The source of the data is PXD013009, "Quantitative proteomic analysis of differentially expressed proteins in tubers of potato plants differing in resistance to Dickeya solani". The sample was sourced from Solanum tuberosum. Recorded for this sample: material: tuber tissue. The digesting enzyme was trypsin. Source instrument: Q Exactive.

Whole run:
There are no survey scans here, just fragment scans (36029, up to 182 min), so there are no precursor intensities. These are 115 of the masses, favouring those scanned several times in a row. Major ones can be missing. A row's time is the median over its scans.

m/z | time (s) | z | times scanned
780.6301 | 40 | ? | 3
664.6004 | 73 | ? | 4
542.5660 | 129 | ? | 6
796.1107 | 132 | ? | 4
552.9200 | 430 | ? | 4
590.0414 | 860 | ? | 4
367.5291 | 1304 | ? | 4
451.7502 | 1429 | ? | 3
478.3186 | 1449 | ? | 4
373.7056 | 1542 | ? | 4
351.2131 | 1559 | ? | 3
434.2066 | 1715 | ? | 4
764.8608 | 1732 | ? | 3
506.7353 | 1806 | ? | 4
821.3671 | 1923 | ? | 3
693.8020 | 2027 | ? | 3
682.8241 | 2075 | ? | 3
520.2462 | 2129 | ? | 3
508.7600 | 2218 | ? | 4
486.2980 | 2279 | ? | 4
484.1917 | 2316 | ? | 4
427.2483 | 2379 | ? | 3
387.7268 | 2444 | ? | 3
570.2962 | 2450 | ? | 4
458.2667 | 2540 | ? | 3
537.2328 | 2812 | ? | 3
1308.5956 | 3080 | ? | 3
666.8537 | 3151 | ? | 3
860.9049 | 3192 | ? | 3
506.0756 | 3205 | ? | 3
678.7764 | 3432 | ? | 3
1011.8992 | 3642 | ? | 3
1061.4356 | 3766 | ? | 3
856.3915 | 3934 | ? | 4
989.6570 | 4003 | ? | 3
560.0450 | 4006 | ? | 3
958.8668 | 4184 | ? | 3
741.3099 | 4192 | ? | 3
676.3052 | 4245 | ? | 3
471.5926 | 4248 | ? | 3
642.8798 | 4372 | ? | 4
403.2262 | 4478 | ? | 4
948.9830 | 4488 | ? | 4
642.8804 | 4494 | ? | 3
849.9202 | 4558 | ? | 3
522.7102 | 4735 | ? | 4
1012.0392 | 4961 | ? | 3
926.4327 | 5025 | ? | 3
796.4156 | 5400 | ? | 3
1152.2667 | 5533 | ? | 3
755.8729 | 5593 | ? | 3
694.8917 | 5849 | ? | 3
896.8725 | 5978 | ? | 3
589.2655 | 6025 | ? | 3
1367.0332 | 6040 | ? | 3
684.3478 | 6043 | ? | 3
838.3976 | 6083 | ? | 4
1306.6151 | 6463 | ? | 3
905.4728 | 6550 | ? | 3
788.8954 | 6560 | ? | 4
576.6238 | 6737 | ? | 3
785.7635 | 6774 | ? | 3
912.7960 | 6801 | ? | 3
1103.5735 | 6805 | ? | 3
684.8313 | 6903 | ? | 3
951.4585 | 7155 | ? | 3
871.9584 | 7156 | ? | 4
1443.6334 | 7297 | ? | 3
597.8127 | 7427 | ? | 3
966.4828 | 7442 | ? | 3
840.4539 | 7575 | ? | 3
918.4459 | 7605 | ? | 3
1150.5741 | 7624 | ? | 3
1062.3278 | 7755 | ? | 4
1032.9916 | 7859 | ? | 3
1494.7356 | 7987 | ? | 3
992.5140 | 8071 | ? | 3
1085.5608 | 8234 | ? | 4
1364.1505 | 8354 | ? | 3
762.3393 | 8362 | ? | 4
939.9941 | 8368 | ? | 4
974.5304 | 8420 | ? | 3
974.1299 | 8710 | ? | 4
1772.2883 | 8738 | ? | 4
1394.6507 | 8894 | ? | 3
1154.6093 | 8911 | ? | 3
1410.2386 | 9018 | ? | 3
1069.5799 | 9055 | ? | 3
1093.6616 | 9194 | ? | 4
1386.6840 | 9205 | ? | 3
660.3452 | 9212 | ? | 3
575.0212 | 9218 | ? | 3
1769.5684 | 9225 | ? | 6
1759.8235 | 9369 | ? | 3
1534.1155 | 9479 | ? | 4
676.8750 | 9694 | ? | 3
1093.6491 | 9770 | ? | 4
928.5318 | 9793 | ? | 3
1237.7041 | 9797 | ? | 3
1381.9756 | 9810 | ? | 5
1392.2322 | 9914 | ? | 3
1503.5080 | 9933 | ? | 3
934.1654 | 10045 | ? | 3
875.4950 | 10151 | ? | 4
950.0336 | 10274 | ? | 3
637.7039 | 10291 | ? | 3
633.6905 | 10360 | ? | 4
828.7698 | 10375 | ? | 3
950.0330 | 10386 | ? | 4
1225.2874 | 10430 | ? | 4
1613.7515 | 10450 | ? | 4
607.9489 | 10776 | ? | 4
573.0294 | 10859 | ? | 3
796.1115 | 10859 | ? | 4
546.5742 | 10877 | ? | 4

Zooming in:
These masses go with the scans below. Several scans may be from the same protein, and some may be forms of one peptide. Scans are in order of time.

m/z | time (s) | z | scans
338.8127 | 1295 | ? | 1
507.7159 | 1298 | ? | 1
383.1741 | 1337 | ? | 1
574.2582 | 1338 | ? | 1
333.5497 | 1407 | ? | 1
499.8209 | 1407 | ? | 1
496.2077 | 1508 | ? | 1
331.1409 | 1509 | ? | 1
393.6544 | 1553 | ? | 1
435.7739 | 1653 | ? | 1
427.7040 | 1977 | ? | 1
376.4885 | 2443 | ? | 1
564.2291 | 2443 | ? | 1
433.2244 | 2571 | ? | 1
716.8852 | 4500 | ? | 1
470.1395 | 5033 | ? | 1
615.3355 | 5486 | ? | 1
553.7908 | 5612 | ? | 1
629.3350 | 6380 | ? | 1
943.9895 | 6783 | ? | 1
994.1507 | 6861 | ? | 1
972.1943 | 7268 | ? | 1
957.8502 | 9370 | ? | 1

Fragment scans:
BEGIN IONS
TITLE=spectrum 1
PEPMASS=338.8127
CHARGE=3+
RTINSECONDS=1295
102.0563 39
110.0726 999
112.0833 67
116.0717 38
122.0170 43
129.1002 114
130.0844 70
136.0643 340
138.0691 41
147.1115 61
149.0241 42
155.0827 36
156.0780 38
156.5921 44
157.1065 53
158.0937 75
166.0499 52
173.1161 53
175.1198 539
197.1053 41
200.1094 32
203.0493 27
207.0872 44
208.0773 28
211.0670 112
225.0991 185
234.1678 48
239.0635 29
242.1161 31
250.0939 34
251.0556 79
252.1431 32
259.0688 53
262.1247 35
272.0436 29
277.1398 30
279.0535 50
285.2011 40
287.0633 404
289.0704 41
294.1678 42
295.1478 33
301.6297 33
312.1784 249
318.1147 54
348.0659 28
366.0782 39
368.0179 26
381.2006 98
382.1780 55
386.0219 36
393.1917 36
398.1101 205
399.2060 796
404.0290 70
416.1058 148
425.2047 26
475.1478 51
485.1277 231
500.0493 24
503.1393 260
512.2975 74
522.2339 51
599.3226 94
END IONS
Peaks accounted for:
mz,ion
102.0563,E immonium
110.0726,H immonium
156.5921,y_2++
158.0937,y_1-NH3
175.1198,y_1
197.1053,SH-CO internal
200.1094,y_3++
207.0872,SH-H2O internal
225.0991,SH internal
259.0688,a_2
287.0633,b_2
294.1678,y_2-H2O
295.1478,y_2-NH3
312.1784,y_2
348.0659,C[+45.9877]ES-H2O internal
366.0782,C[+45.9877]ES internal
381.2006,y_3-H2O
382.1780,y_3-NH3
399.2060,y_3
416.1058,b_3
485.1277,b_4-H2O
503.1393,b_4
512.2975,y_4
599.3226,y_5
Rank 1: HC[+45.9877]ESLSHR
Probability: 99%
Other possibilities: none
Protein: Defensin-like protein P322 (P20346)

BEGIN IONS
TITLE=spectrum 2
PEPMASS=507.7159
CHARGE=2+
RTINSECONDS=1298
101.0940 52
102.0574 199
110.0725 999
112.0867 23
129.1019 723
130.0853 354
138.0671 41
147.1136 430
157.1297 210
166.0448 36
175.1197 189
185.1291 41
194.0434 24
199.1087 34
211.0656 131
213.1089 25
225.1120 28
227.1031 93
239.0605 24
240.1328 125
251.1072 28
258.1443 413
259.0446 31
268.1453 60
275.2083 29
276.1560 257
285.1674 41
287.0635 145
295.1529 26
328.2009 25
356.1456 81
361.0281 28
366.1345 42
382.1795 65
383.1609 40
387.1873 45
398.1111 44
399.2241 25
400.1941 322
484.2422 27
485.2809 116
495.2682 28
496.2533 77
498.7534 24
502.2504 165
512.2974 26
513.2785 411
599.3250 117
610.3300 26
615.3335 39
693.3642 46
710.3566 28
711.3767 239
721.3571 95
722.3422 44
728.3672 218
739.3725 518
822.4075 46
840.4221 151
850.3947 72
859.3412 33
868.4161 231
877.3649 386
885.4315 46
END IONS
Same neutral mass as scan 1, at another charge and at about the same time. The peaks in common include scan 1's b_2, y_1, y_4 and y_5.
Peaks accounted for:
mz,ion
110.0725,H immonium
112.0867,R-NH3 immonium
175.1197,y_1
287.0635,b_2
295.1529,y_2-NH3
382.1795,y_3-NH3
495.2682,y_4-NH3
512.2974,y_4
599.3250,y_5
710.3566,y_6-H2O
728.3672,y_6
877.3649,y_7
Rank 1: HC[+45.9877]ESLSHR
Probability: 99%
Other possibilities: none
Protein: Defensin-like protein P322 (P20346)
Apparently also in the isolation window: QRDIPEEK (2+), giving y_1 147.1136, y_2 276.1560, b_2 285.1674, b_3 400.1941, y_4 502.2504, b_4 513.2785, b_5 610.3300, y_5 615.3335, b_6 739.3725, b_7 868.4161

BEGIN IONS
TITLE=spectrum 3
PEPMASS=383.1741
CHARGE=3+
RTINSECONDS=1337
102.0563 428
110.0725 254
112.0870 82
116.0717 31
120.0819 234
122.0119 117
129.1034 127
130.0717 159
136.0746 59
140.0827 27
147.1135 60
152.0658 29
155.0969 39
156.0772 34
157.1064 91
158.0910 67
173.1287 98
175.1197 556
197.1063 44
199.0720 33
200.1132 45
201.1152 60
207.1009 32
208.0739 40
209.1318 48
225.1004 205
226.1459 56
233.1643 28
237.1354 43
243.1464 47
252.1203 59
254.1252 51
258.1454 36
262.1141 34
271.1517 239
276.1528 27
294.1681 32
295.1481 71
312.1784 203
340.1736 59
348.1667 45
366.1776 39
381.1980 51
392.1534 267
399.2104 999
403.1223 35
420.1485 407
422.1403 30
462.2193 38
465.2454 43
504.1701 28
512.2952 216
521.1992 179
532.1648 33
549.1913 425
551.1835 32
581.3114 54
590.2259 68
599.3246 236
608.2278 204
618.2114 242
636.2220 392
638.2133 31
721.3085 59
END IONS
Peaks accounted for:
mz,ion
102.0563,E immonium
110.0725,H immonium
112.0870,R-NH3 immonium
158.0910,y_1-NH3
175.1197,y_1
225.1004,SH internal
254.1252,b_2-NH3
271.1517,b_2
294.1681,y_2-H2O
295.1481,y_2-NH3
312.1784,y_2
381.1980,y_3-H2O
392.1534,a_3
399.2104,y_3
403.1223,b_3-NH3
420.1485,b_3
512.2952,y_4
521.1992,a_4
532.1648,b_4-NH3
549.1913,b_4
581.3114,y_5-H2O
599.3246,y_5
608.2278,a_5
618.2114,b_5-H2O
636.2220,b_5
Rank 1: RNC[+45.9877]ESLSHR
Probability: 99%
Other possibilities: none
Protein: a variant or close relative of Defensin-like protein P322 (P20346)

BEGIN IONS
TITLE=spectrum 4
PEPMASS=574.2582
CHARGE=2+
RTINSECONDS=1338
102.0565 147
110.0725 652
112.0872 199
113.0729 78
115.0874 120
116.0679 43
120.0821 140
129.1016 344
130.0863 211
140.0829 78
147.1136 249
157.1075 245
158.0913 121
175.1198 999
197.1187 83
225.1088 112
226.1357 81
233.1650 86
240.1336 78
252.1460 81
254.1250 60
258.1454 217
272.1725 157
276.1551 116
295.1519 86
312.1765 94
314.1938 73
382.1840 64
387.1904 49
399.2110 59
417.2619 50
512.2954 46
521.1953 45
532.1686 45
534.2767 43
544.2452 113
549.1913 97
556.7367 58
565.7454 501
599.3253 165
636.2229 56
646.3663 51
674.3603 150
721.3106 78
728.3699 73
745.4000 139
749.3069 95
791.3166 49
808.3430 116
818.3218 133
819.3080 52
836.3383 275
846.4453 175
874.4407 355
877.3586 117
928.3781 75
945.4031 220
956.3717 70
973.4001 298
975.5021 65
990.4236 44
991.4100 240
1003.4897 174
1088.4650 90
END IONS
Same neutral mass as scan 3, at another charge and at about the same time. Shared peaks include scan 3's b_4, b_5, y_1, y_2, y_3, y_4 and y_5.
Peaks accounted for:
mz,ion
102.0565,E immonium
110.0725,H immonium
112.0872,R-NH3 immonium
157.1075,y_1-H2O
158.0913,y_1-NH3
175.1198,y_1
254.1250,b_2-NH3
295.1519,y_2-NH3
312.1765,y_2
382.1840,y_3-NH3
399.2110,y_3
512.2954,y_4
521.1953,a_4
532.1686,b_4-NH3
549.1913,b_4
565.7454,parent-NH3++
599.3253,y_5
636.2229,b_5
721.3106,a_6
728.3699,y_6
749.3069,b_6
808.3430,a_7
818.3218,b_7-H2O
819.3080,b_7-NH3
836.3383,b_7
877.3586,y_7
945.4031,a_8
956.3717,b_8-NH3
973.4001,b_8
991.4100,y_8
Rank 1: RNC[+45.9877]ESLSHR
Probability: 99%
Other possibilities: none
Protein: a variant or close relative of Defensin-like protein P322 (P20346)

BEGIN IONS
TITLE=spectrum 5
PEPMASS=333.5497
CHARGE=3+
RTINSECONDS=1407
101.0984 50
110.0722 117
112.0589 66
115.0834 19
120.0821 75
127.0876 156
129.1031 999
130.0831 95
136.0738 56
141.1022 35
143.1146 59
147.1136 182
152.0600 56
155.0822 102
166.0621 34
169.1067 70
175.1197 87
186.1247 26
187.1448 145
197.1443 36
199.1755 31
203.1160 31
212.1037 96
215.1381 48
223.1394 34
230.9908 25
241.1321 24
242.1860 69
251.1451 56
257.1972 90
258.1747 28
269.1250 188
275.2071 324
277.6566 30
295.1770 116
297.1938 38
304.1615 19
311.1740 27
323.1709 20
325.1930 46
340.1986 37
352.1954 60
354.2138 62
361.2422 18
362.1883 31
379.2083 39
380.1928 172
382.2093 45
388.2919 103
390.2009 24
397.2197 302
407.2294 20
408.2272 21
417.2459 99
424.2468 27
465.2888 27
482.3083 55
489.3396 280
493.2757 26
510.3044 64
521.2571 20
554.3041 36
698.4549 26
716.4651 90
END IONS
Peaks accounted for:
mz,ion
129.1031,y_1-H2O
147.1136,y_1
186.1247,b_2
212.1037,GPG internal
257.1972,y_2-H2O
269.1250,GPGG internal
275.2071,y_2
323.1709,b_4-NH3
340.1986,b_4
379.2083,b_5-H2O
380.1928,b_5-NH3
388.2919,y_3
397.2197,b_5
482.3083,a_6
489.3396,y_4
493.2757,b_6-NH3
510.3044,b_6
698.4549,y_7-H2O
716.4651,y_7
Rank 1: KGPGGITIKK
Probability: 99%
Other possibilities: none
Protein: Profilin (Q38M47)

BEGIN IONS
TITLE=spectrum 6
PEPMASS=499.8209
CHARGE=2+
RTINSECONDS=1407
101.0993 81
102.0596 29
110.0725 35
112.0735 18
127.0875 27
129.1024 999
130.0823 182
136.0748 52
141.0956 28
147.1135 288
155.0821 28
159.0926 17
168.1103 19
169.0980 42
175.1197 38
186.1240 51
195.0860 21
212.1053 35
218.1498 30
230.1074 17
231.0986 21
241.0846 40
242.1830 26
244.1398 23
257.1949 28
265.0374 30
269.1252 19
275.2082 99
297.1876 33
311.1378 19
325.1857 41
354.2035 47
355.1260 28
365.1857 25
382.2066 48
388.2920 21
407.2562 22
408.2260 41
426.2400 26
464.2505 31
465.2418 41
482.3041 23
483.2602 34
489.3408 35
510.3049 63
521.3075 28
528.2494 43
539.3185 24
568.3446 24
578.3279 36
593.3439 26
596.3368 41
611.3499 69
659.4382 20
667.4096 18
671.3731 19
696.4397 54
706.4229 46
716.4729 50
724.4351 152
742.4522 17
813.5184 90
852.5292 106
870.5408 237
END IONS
The same neutral mass as scan 5, at another charge and at about the same time. Recurring here: scan 5's b_2, b_6, y_1, y_2, y_3, y_4 and y_7.
Peaks accounted for:
mz,ion
129.1024,y_1-H2O
147.1135,y_1
168.1103,b_2-H2O
169.0980,b_2-NH3
186.1240,b_2
257.1949,y_2-H2O
269.1252,GPGG internal
275.2082,y_2
325.1857,PGGI internal
354.2035,b_8-NH3++
388.2920,y_3
489.3408,y_4
510.3049,b_6
539.3185,PGGITI internal
593.3439,b_7-H2O
611.3499,b_7
659.4382,y_6
696.4397,a_8
706.4229,b_8-H2O
716.4729,y_7
724.4351,b_8
813.5184,y_8
852.5292,b_9
870.5408,y_9
Rank 1: KGPGGITIKK
Probability: 99%
Other possibilities: none
Protein: Profilin (Q38M47)

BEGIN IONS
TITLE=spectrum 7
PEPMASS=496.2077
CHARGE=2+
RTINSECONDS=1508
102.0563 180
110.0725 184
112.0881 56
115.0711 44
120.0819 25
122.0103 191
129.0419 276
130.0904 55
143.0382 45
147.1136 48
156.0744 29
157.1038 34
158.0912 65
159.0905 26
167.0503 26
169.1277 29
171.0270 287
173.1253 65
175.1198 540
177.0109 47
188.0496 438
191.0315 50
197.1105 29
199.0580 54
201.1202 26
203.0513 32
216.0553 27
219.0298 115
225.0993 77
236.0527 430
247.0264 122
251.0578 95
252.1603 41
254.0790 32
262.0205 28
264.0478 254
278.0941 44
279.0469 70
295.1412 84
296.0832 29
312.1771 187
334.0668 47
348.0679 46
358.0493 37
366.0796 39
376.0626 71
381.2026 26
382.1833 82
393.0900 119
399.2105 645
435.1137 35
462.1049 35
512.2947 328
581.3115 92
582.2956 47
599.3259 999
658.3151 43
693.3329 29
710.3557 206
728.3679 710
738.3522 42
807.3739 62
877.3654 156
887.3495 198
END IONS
Against scan 3, the neutral mass is about 156.10 Da lighter. Shared peaks include scan 3's y_1, y_2, y_3, y_4 and y_5. Moved by the same mass: that scan's b_3 to 264.0478 (b_2 here), b_4 to 393.0900 (b_3 here).
Peaks accounted for:
mz,ion
102.0563,E immonium
110.0725,H immonium
112.0881,R-NH3 immonium
158.0912,y_1-NH3
175.1198,y_1
225.0993,SH internal
236.0527,a_2
264.0478,b_2
279.0469,C[+45.9877]E internal
312.1771,y_2
348.0679,C[+45.9877]ES-H2O internal
366.0796,C[+45.9877]ES internal
376.0626,b_3-NH3
381.2026,y_3-H2O
382.1833,y_3-NH3
393.0900,b_3
399.2105,y_3
512.2947,y_4
581.3115,y_5-H2O
582.2956,y_5-NH3
599.3259,y_5
710.3557,y_6-H2O
728.3679,y_6
877.3654,y_7
Rank 1: NC[+45.9877]ESLSHR
Probability: 99%
Other possibilities: none
Protein: a variant or close relative of Defensin-like protein P322 (P20346)

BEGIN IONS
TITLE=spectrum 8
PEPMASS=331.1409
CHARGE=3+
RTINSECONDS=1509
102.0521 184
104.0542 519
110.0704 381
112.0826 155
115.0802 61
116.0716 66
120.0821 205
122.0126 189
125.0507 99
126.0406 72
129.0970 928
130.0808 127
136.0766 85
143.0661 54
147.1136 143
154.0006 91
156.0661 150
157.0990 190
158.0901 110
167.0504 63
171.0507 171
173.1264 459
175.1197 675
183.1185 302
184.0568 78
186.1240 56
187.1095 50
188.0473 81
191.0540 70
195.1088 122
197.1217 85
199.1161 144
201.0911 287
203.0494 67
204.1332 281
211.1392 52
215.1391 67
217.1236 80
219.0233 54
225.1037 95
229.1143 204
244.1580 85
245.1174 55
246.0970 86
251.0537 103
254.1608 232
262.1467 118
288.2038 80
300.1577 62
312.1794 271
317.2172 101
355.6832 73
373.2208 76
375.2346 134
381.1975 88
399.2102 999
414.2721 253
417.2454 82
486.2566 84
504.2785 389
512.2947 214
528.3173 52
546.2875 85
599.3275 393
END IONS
The same neutral mass as scan 7, at another charge and at about the same time. The peaks in common include scan 7's y_1, y_2, y_3, y_4 and y_5.
Peaks accounted for:
mz,ion
110.0704,H immonium
158.0901,y_1-NH3
175.1197,y_1
312.1794,y_2
355.6832,y_6-H2O++
381.1975,y_3-H2O
399.2102,y_3
512.2947,y_4
599.3275,y_5
Rank 1: NC[+45.9877]ESLSHR
Probability: 98%
Other possibilities: none
Protein: a variant or close relative of Defensin-like protein P322 (P20346)

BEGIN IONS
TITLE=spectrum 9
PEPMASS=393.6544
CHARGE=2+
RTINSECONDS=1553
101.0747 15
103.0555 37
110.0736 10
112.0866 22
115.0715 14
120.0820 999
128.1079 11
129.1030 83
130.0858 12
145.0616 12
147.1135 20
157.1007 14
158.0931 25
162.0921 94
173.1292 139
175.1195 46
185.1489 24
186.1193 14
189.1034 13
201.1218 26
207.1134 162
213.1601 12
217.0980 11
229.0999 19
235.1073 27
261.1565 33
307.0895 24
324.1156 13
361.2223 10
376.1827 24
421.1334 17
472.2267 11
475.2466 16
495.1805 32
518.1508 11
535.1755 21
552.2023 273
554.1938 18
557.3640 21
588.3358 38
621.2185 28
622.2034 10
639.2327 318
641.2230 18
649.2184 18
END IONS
Peaks accounted for:
mz,ion
112.0866,R-NH3 immonium
120.0820,F immonium
145.0616,SG internal
158.0931,y_1-NH3
175.1195,y_1
207.1134,a_2
217.0980,b_2-H2O
235.1073,b_2
307.0895,y_2-NH3
324.1156,y_2
421.1334,y_3-NH3
495.1805,y_4
535.1755,y_5-NH3
552.2023,y_5
621.2185,y_6-H2O
622.2034,y_6-NH3
639.2327,y_6
Rank 1: FSGGNC[+45.9877]R
Probability: 99%
Other possibilities: none
Protein: a variant or close relative of Defensin-like protein P322 (P20346)

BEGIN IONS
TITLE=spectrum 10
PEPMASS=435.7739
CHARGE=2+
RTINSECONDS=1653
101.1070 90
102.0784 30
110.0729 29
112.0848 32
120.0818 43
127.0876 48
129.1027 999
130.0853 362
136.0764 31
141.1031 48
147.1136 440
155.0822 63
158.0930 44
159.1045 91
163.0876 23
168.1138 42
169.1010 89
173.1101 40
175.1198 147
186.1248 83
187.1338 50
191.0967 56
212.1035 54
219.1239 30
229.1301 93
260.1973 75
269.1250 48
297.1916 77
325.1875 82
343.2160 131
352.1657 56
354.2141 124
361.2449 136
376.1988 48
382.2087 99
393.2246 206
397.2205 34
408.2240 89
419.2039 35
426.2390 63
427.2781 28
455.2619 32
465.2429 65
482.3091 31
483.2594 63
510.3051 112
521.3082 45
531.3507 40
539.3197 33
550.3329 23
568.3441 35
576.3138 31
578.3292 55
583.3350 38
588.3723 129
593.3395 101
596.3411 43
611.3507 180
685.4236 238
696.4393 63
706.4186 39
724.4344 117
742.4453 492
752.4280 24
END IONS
Against scan 6, the neutral mass is about 128.09 Da lighter. Recurring here: that scan's b_2, b_6, b_7, b_8 and y_1. Shifted by that mass: scan 6's y_3 to 260.1973 (y_2 here), y_4 to 361.2449 (y_3 here), y_6 to 531.3507 (y_5 here), y_7 to 588.3723 (y_6 here), y_8 to 685.4236 (y_7 here).
Peaks accounted for:
mz,ion
101.1070,a_1
127.0876,GP-CO internal
129.1027,y_1-H2O
130.0853,y_1-NH3
147.1136,y_1
155.0822,GP internal
168.1138,b_2-H2O
186.1248,b_2
212.1035,GPG internal
260.1973,y_2
269.1250,GPGG internal
325.1875,PGGI internal
343.2160,y_7++
361.2449,y_3
397.2205,b_5
482.3091,a_6
510.3051,b_6
531.3507,y_5
539.3197,PGGITI internal
588.3723,y_6
593.3395,b_7-H2O
611.3507,b_7
685.4236,y_7
696.4393,a_8
706.4186,b_8-H2O
724.4344,b_8
742.4453,y_8
Rank 1: KGPGGITIK
Probability: 99%
Other possibilities: none
Protein: Profilin (Q38M47)

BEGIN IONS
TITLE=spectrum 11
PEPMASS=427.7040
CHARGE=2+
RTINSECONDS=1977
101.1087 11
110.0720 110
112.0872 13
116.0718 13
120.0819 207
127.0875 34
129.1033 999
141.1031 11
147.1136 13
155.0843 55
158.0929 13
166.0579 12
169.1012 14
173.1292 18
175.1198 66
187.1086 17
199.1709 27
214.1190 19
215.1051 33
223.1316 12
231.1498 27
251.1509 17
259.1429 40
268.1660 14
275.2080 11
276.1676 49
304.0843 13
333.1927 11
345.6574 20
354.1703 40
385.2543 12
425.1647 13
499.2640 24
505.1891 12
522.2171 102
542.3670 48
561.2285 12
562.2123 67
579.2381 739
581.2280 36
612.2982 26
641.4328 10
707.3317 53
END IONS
Peaks accounted for:
mz,ion
101.1087,K immonium
112.0872,R-NH3 immonium
120.0819,F immonium
158.0929,y_1-NH3
175.1198,y_1
259.1429,b_2-NH3
276.1676,b_2
333.1927,b_3
345.6574,y_6-NH3++
354.1703,y_6++
425.1647,y_3
505.1891,y_4-NH3
522.2171,y_4
561.2285,b_5-H2O
562.2123,b_5-NH3
579.2381,b_5
707.3317,y_6
Rank 1: FKGPC[+45.9877]TR
Probability: 99%
Other possibilities: none
Protein: Defensin-like protein P322 (P20346)

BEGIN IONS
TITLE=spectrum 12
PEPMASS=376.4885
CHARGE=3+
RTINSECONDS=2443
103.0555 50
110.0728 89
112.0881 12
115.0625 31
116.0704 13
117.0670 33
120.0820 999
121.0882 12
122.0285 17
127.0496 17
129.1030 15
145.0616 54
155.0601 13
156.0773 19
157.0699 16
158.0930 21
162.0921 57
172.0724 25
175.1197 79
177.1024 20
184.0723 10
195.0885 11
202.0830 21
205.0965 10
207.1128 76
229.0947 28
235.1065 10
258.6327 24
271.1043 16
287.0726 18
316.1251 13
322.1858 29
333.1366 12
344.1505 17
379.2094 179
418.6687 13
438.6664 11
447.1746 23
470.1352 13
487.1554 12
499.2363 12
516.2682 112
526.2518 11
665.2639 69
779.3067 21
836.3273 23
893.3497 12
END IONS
Peaks accounted for:
mz,ion
110.0728,H immonium
112.0881,R-NH3 immonium
117.0670,SG-CO internal
120.0820,F immonium
127.0496,SG-H2O internal
145.0616,SG internal
158.0930,y_1-NH3
172.0724,GN internal
175.1197,y_1
177.1024,GF-CO internal
184.0723,SGG-H2O internal
195.0885,HG internal
202.0830,SGG internal
205.0965,GF internal
207.1128,a_2
229.0947,GGN internal
235.1065,b_2
258.6327,y_4++
316.1251,SGGN internal
322.1858,y_2
333.1366,y_5++
379.2094,y_3
418.6687,y_7++
438.6664,y_8-NH3++
447.1746,y_8++
499.2363,y_4-NH3
516.2682,y_4
665.2639,y_5
779.3067,y_6
836.3273,y_7
893.3497,y_8
Rank 1: FSGGNC[+45.9877]HGFR
Probability: 99%
Other possibilities: none
Protein: Defensin-like protein P322 (P20346)

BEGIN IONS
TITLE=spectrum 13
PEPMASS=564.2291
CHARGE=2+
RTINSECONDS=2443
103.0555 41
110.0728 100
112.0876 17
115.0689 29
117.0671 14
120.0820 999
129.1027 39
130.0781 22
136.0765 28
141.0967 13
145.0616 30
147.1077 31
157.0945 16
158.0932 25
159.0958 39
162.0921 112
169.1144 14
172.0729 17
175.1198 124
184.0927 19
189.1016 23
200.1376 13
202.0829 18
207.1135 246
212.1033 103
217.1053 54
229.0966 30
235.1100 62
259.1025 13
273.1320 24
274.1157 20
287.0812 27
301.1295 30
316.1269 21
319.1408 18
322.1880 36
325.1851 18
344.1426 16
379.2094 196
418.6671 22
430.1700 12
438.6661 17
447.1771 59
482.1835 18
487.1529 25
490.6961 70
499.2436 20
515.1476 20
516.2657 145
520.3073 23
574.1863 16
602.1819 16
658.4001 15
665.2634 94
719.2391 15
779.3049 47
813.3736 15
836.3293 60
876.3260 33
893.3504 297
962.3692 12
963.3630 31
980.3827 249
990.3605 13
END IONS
Same neutral mass as scan 12, in a different charge state and at about the same time. Shared peaks include that scan's y_3, y_4, y_5, y_6, y_7, y_7++, y_8 and y_8++.
Peaks accounted for:
mz,ion
110.0728,H immonium
112.0876,R-NH3 immonium
117.0671,SG-CO internal
120.0820,F immonium
145.0616,SG internal
158.0932,y_1-NH3
172.0729,GN internal
175.1198,y_1
202.0829,SGG internal
207.1135,a_2
235.1100,b_2
274.1157,b_3-H2O
316.1269,SGGN internal
322.1880,y_2
379.2094,y_3
418.6671,y_7++
438.6661,y_8-NH3++
447.1771,y_8++
482.1835,y_9-NH3++
490.6961,y_9++
499.2436,y_4-NH3
516.2657,y_4
665.2634,y_5
779.3049,y_6
836.3293,y_7
876.3260,y_8-NH3
893.3504,y_8
962.3692,y_9-H2O
963.3630,y_9-NH3
980.3827,y_9
Rank 1: FSGGNC[+45.9877]HGFR
Probability: 99%
Other possibilities: none
Protein: Defensin-like protein P322 (P20346)

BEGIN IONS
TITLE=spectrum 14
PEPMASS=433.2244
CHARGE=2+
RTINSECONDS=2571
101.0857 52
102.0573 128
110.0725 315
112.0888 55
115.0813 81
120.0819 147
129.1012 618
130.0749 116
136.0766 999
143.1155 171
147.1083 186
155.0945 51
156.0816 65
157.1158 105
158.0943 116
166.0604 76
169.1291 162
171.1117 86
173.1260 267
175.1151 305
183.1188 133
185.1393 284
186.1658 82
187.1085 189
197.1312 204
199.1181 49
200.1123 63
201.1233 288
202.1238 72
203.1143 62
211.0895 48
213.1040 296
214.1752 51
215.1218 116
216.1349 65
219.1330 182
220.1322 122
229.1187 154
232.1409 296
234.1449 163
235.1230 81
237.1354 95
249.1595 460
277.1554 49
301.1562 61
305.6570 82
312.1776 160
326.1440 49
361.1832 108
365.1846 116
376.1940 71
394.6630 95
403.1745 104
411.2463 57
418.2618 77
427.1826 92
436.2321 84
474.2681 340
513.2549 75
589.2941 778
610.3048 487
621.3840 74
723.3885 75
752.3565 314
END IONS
Peaks accounted for:
mz,ion
136.0766,Y immonium
158.0943,y_1-NH3
232.1409,y_2
249.1595,a_2
277.1554,b_2
361.1832,y_3
474.2681,y_4
589.2941,y_5
752.3565,y_6
Rank 1: LYDIEGR
Probability: 98%
Other possibilities: none
Protein: acetylornithine transaminase (LOC102578694, M1C2U6)

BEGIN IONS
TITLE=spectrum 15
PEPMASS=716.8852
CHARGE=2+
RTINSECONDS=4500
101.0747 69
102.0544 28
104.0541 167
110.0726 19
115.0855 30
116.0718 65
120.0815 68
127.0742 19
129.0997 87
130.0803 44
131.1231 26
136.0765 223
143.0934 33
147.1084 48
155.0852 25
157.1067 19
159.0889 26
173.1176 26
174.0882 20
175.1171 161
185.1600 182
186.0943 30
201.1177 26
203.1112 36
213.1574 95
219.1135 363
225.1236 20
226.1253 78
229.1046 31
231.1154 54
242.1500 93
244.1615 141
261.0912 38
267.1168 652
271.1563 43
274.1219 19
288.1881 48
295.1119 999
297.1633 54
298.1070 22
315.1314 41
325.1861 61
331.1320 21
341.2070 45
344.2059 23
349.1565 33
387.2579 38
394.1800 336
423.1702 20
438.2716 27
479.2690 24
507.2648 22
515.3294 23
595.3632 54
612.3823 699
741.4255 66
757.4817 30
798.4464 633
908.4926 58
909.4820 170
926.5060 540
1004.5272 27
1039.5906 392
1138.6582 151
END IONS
Peaks accounted for:
mz,ion
102.0544,E immonium
104.0541,M immonium
136.0765,Y immonium
157.1067,y_1-H2O
175.1171,y_1
231.1154,MV internal
242.1500,IQ internal
267.1168,a_2
295.1119,b_2
315.1314,QGE internal
325.1861,PGAV internal
394.1800,b_3
438.2716,PGAVI internal
479.2690,a_4
507.2648,b_4
515.3294,y_5
612.3823,y_6
741.4255,y_7
798.4464,y_8
908.4926,y_9-H2O
909.4820,y_9-NH3
926.5060,y_9
1039.5906,y_10
1138.6582,y_11
Rank 1: YMVIQGEPGAVIR
Probability: 99%
Other possibilities: none
Protein: Profilin (Q38M47)

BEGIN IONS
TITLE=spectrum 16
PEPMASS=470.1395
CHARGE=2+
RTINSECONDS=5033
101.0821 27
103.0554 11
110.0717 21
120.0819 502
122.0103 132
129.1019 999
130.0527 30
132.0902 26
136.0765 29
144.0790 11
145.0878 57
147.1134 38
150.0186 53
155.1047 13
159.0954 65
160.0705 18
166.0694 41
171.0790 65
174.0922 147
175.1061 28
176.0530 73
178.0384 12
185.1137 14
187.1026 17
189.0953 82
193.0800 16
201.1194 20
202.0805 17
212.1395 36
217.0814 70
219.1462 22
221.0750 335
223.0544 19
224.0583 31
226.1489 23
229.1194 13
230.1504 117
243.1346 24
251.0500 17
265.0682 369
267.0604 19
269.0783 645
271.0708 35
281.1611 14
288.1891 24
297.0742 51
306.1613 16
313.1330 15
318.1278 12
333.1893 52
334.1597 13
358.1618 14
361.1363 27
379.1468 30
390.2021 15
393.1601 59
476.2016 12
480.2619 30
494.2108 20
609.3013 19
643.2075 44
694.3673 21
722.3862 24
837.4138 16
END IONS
Peaks accounted for:
mz,ion
120.0819,F immonium
122.0103,a_1
265.0682,y_2
269.0783,a_2
297.0742,b_2
361.1363,C[+45.9877]TK-H2O internal
379.1468,C[+45.9877]TK internal
393.1601,y_3
476.2016,y_4-H2O
494.2108,y_4
643.2075,y_5
Rank 1: C[+45.9877]FC[+45.9877]TKPC[+45.9877]
Probability: 95%
Other possibilities: none
Protein: Defensin-like protein P322 (P20346)

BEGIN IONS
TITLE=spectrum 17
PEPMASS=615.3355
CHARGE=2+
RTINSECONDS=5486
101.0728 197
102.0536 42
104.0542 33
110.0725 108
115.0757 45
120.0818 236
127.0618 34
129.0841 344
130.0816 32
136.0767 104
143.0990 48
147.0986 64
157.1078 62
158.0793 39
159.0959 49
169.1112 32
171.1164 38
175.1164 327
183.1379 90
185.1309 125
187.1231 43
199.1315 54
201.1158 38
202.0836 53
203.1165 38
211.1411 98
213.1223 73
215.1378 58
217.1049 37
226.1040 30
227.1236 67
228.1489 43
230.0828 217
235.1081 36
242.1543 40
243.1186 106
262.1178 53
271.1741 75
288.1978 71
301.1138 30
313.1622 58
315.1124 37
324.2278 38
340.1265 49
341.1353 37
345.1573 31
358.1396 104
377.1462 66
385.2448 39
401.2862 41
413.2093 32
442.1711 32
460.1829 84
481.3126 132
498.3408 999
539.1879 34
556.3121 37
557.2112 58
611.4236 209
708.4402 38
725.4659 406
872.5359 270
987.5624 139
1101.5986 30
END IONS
Peaks accounted for:
mz,ion
101.0728,a_2
120.0818,F immonium
157.1078,y_1-H2O
175.1164,y_1
262.1178,FN internal
271.1741,y_2-NH3
288.1978,y_2
301.1138,AND internal
324.2278,IPI internal
340.1265,b_4-H2O
358.1396,b_4
377.1462,NDF internal
401.2862,y_3
481.3126,y_4-NH3
498.3408,y_4
611.4236,y_5
708.4402,y_6-NH3
725.4659,y_6
872.5359,y_7
987.5624,y_8
1101.5986,y_9
Rank 1: GANDFNIPIIR
Probability: 99%
Other possibilities: none
Protein: Amidase domain-containing protein (KY290_019008, A0ABQ7VFV3)

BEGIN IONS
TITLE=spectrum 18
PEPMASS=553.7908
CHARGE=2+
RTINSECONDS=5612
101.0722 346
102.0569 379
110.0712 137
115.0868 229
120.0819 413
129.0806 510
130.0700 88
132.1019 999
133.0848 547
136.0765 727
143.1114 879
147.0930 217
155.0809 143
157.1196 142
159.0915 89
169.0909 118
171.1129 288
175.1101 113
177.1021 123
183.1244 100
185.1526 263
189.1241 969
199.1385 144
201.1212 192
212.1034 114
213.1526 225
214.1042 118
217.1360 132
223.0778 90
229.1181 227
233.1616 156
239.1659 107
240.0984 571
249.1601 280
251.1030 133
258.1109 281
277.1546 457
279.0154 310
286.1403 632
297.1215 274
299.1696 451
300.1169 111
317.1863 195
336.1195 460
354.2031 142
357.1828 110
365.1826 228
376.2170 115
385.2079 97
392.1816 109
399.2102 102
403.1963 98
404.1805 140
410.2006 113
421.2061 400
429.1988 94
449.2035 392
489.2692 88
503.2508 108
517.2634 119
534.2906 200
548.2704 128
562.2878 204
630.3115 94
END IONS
Peaks accounted for:
mz,ion
101.0722,Q immonium
132.1019,y_1
136.0765,Y immonium
171.1129,b_2
189.1241,y_2
286.1403,b_3
299.1696,y_3-H2O
317.1863,y_3
336.1195,GDY internal
392.1816,DYL internal
421.2061,a_4
429.1988,y_4-NH3
449.2035,b_4
534.2906,a_5
562.2878,b_5
Rank 1: LGDYLVEQGL
Probability: 99%
Other possibilities: none
Protein: Profilin (Q38M47)

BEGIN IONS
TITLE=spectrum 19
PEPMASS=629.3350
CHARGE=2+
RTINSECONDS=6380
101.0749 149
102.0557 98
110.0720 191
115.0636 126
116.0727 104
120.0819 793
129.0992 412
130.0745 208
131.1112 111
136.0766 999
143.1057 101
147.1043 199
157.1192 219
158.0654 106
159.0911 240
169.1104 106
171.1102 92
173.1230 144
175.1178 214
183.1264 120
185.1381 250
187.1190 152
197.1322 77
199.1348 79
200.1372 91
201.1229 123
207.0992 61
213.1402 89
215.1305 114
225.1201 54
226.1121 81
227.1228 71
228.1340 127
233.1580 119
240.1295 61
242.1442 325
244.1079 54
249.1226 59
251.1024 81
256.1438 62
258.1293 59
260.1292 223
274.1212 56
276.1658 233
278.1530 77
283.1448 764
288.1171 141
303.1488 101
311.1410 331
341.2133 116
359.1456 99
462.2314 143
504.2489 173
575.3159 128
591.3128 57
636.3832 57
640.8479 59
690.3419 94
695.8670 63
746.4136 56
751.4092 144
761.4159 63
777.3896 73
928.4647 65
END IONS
Peaks accounted for: none
Rank 1: not identified

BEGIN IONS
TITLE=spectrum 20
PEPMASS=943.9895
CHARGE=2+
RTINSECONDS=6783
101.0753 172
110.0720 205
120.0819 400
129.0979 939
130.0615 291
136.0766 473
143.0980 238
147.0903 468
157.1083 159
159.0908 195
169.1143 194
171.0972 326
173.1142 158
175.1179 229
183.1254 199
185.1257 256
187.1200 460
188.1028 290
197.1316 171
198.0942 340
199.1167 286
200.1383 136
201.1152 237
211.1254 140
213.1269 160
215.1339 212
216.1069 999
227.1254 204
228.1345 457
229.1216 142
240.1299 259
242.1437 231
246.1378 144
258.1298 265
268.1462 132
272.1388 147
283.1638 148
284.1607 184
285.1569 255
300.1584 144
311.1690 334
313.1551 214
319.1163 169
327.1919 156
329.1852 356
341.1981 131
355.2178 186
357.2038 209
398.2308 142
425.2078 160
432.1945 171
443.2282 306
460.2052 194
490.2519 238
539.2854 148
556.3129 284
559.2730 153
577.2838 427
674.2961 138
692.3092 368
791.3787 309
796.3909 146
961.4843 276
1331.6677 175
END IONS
Peaks accounted for:
mz,ion
188.1028,a_2
285.1569,NLG internal
300.1584,LGE internal
311.1690,b_3-H2O
329.1852,b_3
425.2078,b_4-H2O
443.2282,b_4
460.2052,DSKE internal
490.2519,y_4
539.2854,b_5-NH3
556.3129,b_5
559.2730,y_5-H2O
577.2838,y_5
674.2961,y_6-H2O
692.3092,y_6
791.3787,y_7
796.3909,b_8-NH3
961.4843,y_9
1331.6677,y_13
Rank 1: NTLNLGEALGIVDSKEDV
Probability: 90%
Other possibilities: none
Protein: Calcium-dependent protein kinase SK5 (KY290_023737, A0ABQ7V868)

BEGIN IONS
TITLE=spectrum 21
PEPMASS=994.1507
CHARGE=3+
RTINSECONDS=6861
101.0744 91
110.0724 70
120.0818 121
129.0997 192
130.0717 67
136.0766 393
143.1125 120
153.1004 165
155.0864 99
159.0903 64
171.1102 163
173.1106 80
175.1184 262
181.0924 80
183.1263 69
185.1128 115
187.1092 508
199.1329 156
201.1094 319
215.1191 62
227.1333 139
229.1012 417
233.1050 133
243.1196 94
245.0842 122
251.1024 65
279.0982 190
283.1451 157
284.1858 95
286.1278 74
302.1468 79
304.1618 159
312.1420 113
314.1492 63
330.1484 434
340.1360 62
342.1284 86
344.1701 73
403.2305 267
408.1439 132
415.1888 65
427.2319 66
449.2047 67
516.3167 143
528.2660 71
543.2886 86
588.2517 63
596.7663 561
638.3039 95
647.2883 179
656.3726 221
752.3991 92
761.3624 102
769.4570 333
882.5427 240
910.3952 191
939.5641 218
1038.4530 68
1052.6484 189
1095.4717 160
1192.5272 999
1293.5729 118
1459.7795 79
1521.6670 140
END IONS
Peaks accounted for:
mz,ion
136.0766,Y immonium
175.1184,y_1
229.1012,PM internal
251.1024,YD-CO internal
279.0982,YD internal
304.1618,y_2
330.1484,PMT internal
342.1284,DEP internal
403.2305,y_3
427.2319,NQAL internal
449.2047,GIYD internal
516.3167,y_4
543.2886,b_5
588.2517,y_10-NH3++
596.7663,y_10++
647.2883,y_11++
656.3726,b_6
769.4570,b_7
882.5427,b_8
910.3952,y_7
939.5641,b_9
1038.4530,y_8
1052.6484,b_10
1095.4717,y_9
1192.5272,y_10
1293.5729,y_11
1459.7795,b_13
1521.6670,y_13
Rank 1: KTNQALIIGIYDEPMTPGQC[+45.9877]NMIVER
Probability: 99%
Other possibilities: none
Protein: Profilin (Q38M47)

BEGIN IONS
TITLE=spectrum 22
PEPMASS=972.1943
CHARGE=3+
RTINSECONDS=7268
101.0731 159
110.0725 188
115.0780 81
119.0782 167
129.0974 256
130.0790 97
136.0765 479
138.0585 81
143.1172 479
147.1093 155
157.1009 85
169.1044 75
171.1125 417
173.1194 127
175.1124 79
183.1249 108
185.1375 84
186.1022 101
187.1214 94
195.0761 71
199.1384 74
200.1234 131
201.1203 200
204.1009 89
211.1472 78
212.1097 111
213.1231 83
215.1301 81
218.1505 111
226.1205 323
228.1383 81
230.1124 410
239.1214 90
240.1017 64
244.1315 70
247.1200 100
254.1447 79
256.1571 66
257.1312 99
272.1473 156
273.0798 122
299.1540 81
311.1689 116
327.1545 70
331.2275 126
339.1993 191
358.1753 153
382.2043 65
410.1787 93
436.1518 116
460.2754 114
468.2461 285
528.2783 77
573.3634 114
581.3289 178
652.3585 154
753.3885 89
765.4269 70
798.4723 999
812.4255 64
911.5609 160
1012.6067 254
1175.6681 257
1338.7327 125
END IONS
Peaks accounted for:
mz,ion
110.0725,H immonium
136.0765,Y immonium
143.1172,a_2
171.1125,b_2
201.1203,y_2-NH3
218.1505,y_2
226.1205,PQ internal
230.1124,TQ internal
358.1753,TQQ internal
382.2043,b_4-H2O
460.2754,y_4
468.2461,PQLE internal
528.2783,b_5
573.3634,y_5
581.3289,PQLEL internal
798.4723,y_7
812.4255,b_8
911.5609,y_8
1012.6067,y_9
1175.6681,y_10
1338.7327,y_11
Rank 1: AVTQQANVLTHVSNLYYTLPQLELAK
Probability: 90%
Other possibilities: none
Protein: acetylornithine transaminase (LOC102578694, M1C2U6)

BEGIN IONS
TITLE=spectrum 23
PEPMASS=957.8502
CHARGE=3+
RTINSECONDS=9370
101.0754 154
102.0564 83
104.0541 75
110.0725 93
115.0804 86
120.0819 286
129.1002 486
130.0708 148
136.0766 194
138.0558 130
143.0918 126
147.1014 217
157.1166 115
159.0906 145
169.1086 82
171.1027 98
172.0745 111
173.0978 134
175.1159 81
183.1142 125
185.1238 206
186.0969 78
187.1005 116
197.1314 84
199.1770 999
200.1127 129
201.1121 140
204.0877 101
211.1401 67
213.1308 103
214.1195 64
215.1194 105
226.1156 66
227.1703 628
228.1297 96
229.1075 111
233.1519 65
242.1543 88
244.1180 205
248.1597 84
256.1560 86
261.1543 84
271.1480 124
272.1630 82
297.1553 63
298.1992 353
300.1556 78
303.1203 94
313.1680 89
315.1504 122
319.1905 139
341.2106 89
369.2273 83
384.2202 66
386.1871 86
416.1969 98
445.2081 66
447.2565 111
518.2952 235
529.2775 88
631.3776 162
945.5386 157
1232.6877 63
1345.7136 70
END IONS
Peaks accounted for:
mz,ion
102.0564,E immonium
248.1597,y_2
447.2565,y_4
518.2952,y_5
631.3776,y_6
945.5386,y_9
1232.6877,y_12
Rank 1: LIAAQDSLVEAAKEEASSLSNIIAQATK
Probability: 60%
Other possibilities: none
Protein: AP complex subunit sigma (LOC102603184, M1A626), if the peptide is right

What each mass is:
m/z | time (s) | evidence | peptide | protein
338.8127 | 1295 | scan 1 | HC[+45.9877]ESLSHR | Defensin-like protein P322 (P20346)
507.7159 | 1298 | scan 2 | HC[+45.9877]ESLSHR | Defensin-like protein P322 (P20346)
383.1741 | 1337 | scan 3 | RNC[+45.9877]ESLSHR | a variant or close relative of Defensin-like protein P322 (P20346)
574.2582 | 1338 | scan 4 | RNC[+45.9877]ESLSHR | a variant or close relative of Defensin-like protein P322 (P20346)
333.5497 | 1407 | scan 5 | KGPGGITIKK | Profilin (Q38M47)
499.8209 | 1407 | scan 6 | KGPGGITIKK | Profilin (Q38M47)
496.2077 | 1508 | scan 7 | NC[+45.9877]ESLSHR | a variant or close relative of Defensin-like protein P322 (P20346)
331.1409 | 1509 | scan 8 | NC[+45.9877]ESLSHR | a variant or close relative of Defensin-like protein P322 (P20346)
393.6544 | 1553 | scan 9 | FSGGNC[+45.9877]R | a variant or close relative of Defensin-like protein P322 (P20346)
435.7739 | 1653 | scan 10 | KGPGGITIK | Profilin (Q38M47)
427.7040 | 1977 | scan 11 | FKGPC[+45.9877]TR | Defensin-like protein P322 (P20346)
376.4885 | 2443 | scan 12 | FSGGNC[+45.9877]HGFR | Defensin-like protein P322 (P20346)
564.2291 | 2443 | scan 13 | FSGGNC[+45.9877]HGFR | Defensin-like protein P322 (P20346)
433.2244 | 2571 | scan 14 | LYDIEGR | acetylornithine transaminase (M1C2U6)
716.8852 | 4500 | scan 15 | YMVIQGEPGAVIR | Profilin (Q38M47)
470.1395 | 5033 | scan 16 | C[+45.9877]FC[+45.9877]TKPC[+45.9877] | Defensin-like protein P322 (P20346)
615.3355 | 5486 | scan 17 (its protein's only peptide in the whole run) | GANDFNIPIIR | Amidase domain-containing protein (A0ABQ7VFV3) (rests on one peptide)
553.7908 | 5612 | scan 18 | LGDYLVEQGL | Profilin (Q38M47)
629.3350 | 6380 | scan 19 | no label | -
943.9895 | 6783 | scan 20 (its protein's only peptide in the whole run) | NTLNLGEALGIVDSKEDV | Calcium-dependent protein kinase SK5 (A0ABQ7V868) (rests on one peptide)
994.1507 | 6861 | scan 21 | KTNQALIIGIYDEPMTPGQC[+45.9877]NMIVER | Profilin (Q38M47)
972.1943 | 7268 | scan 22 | AVTQQANVLTHVSNLYYTLPQLELAK | acetylornithine transaminase (M1C2U6)
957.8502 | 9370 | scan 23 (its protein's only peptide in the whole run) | LIAAQDSLVEAAKEEASSLSNIIAQATK (uncertain) | AP complex subunit sigma (M1A626), if the peptide is right (rests on one peptide)

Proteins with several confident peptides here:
- Scans 1, 2, 3, 4, 7, 8, 9, 11, 12, 13 and 16: 7 peptides of Defensin-like protein P322 (P20346) or of its close relatives.
- Scans 5, 6, 10, 15, 18 and 21: 5 peptides of Profilin (Q38M47). These scans cover residues 72-84 and 87-131 of its 131 residues.
- Scans 14 and 22: 2 peptides of acetylornithine transaminase (LOC102578694, M1C2U6). These scans cover residues 83-89 and 113-138 of its 457 residues.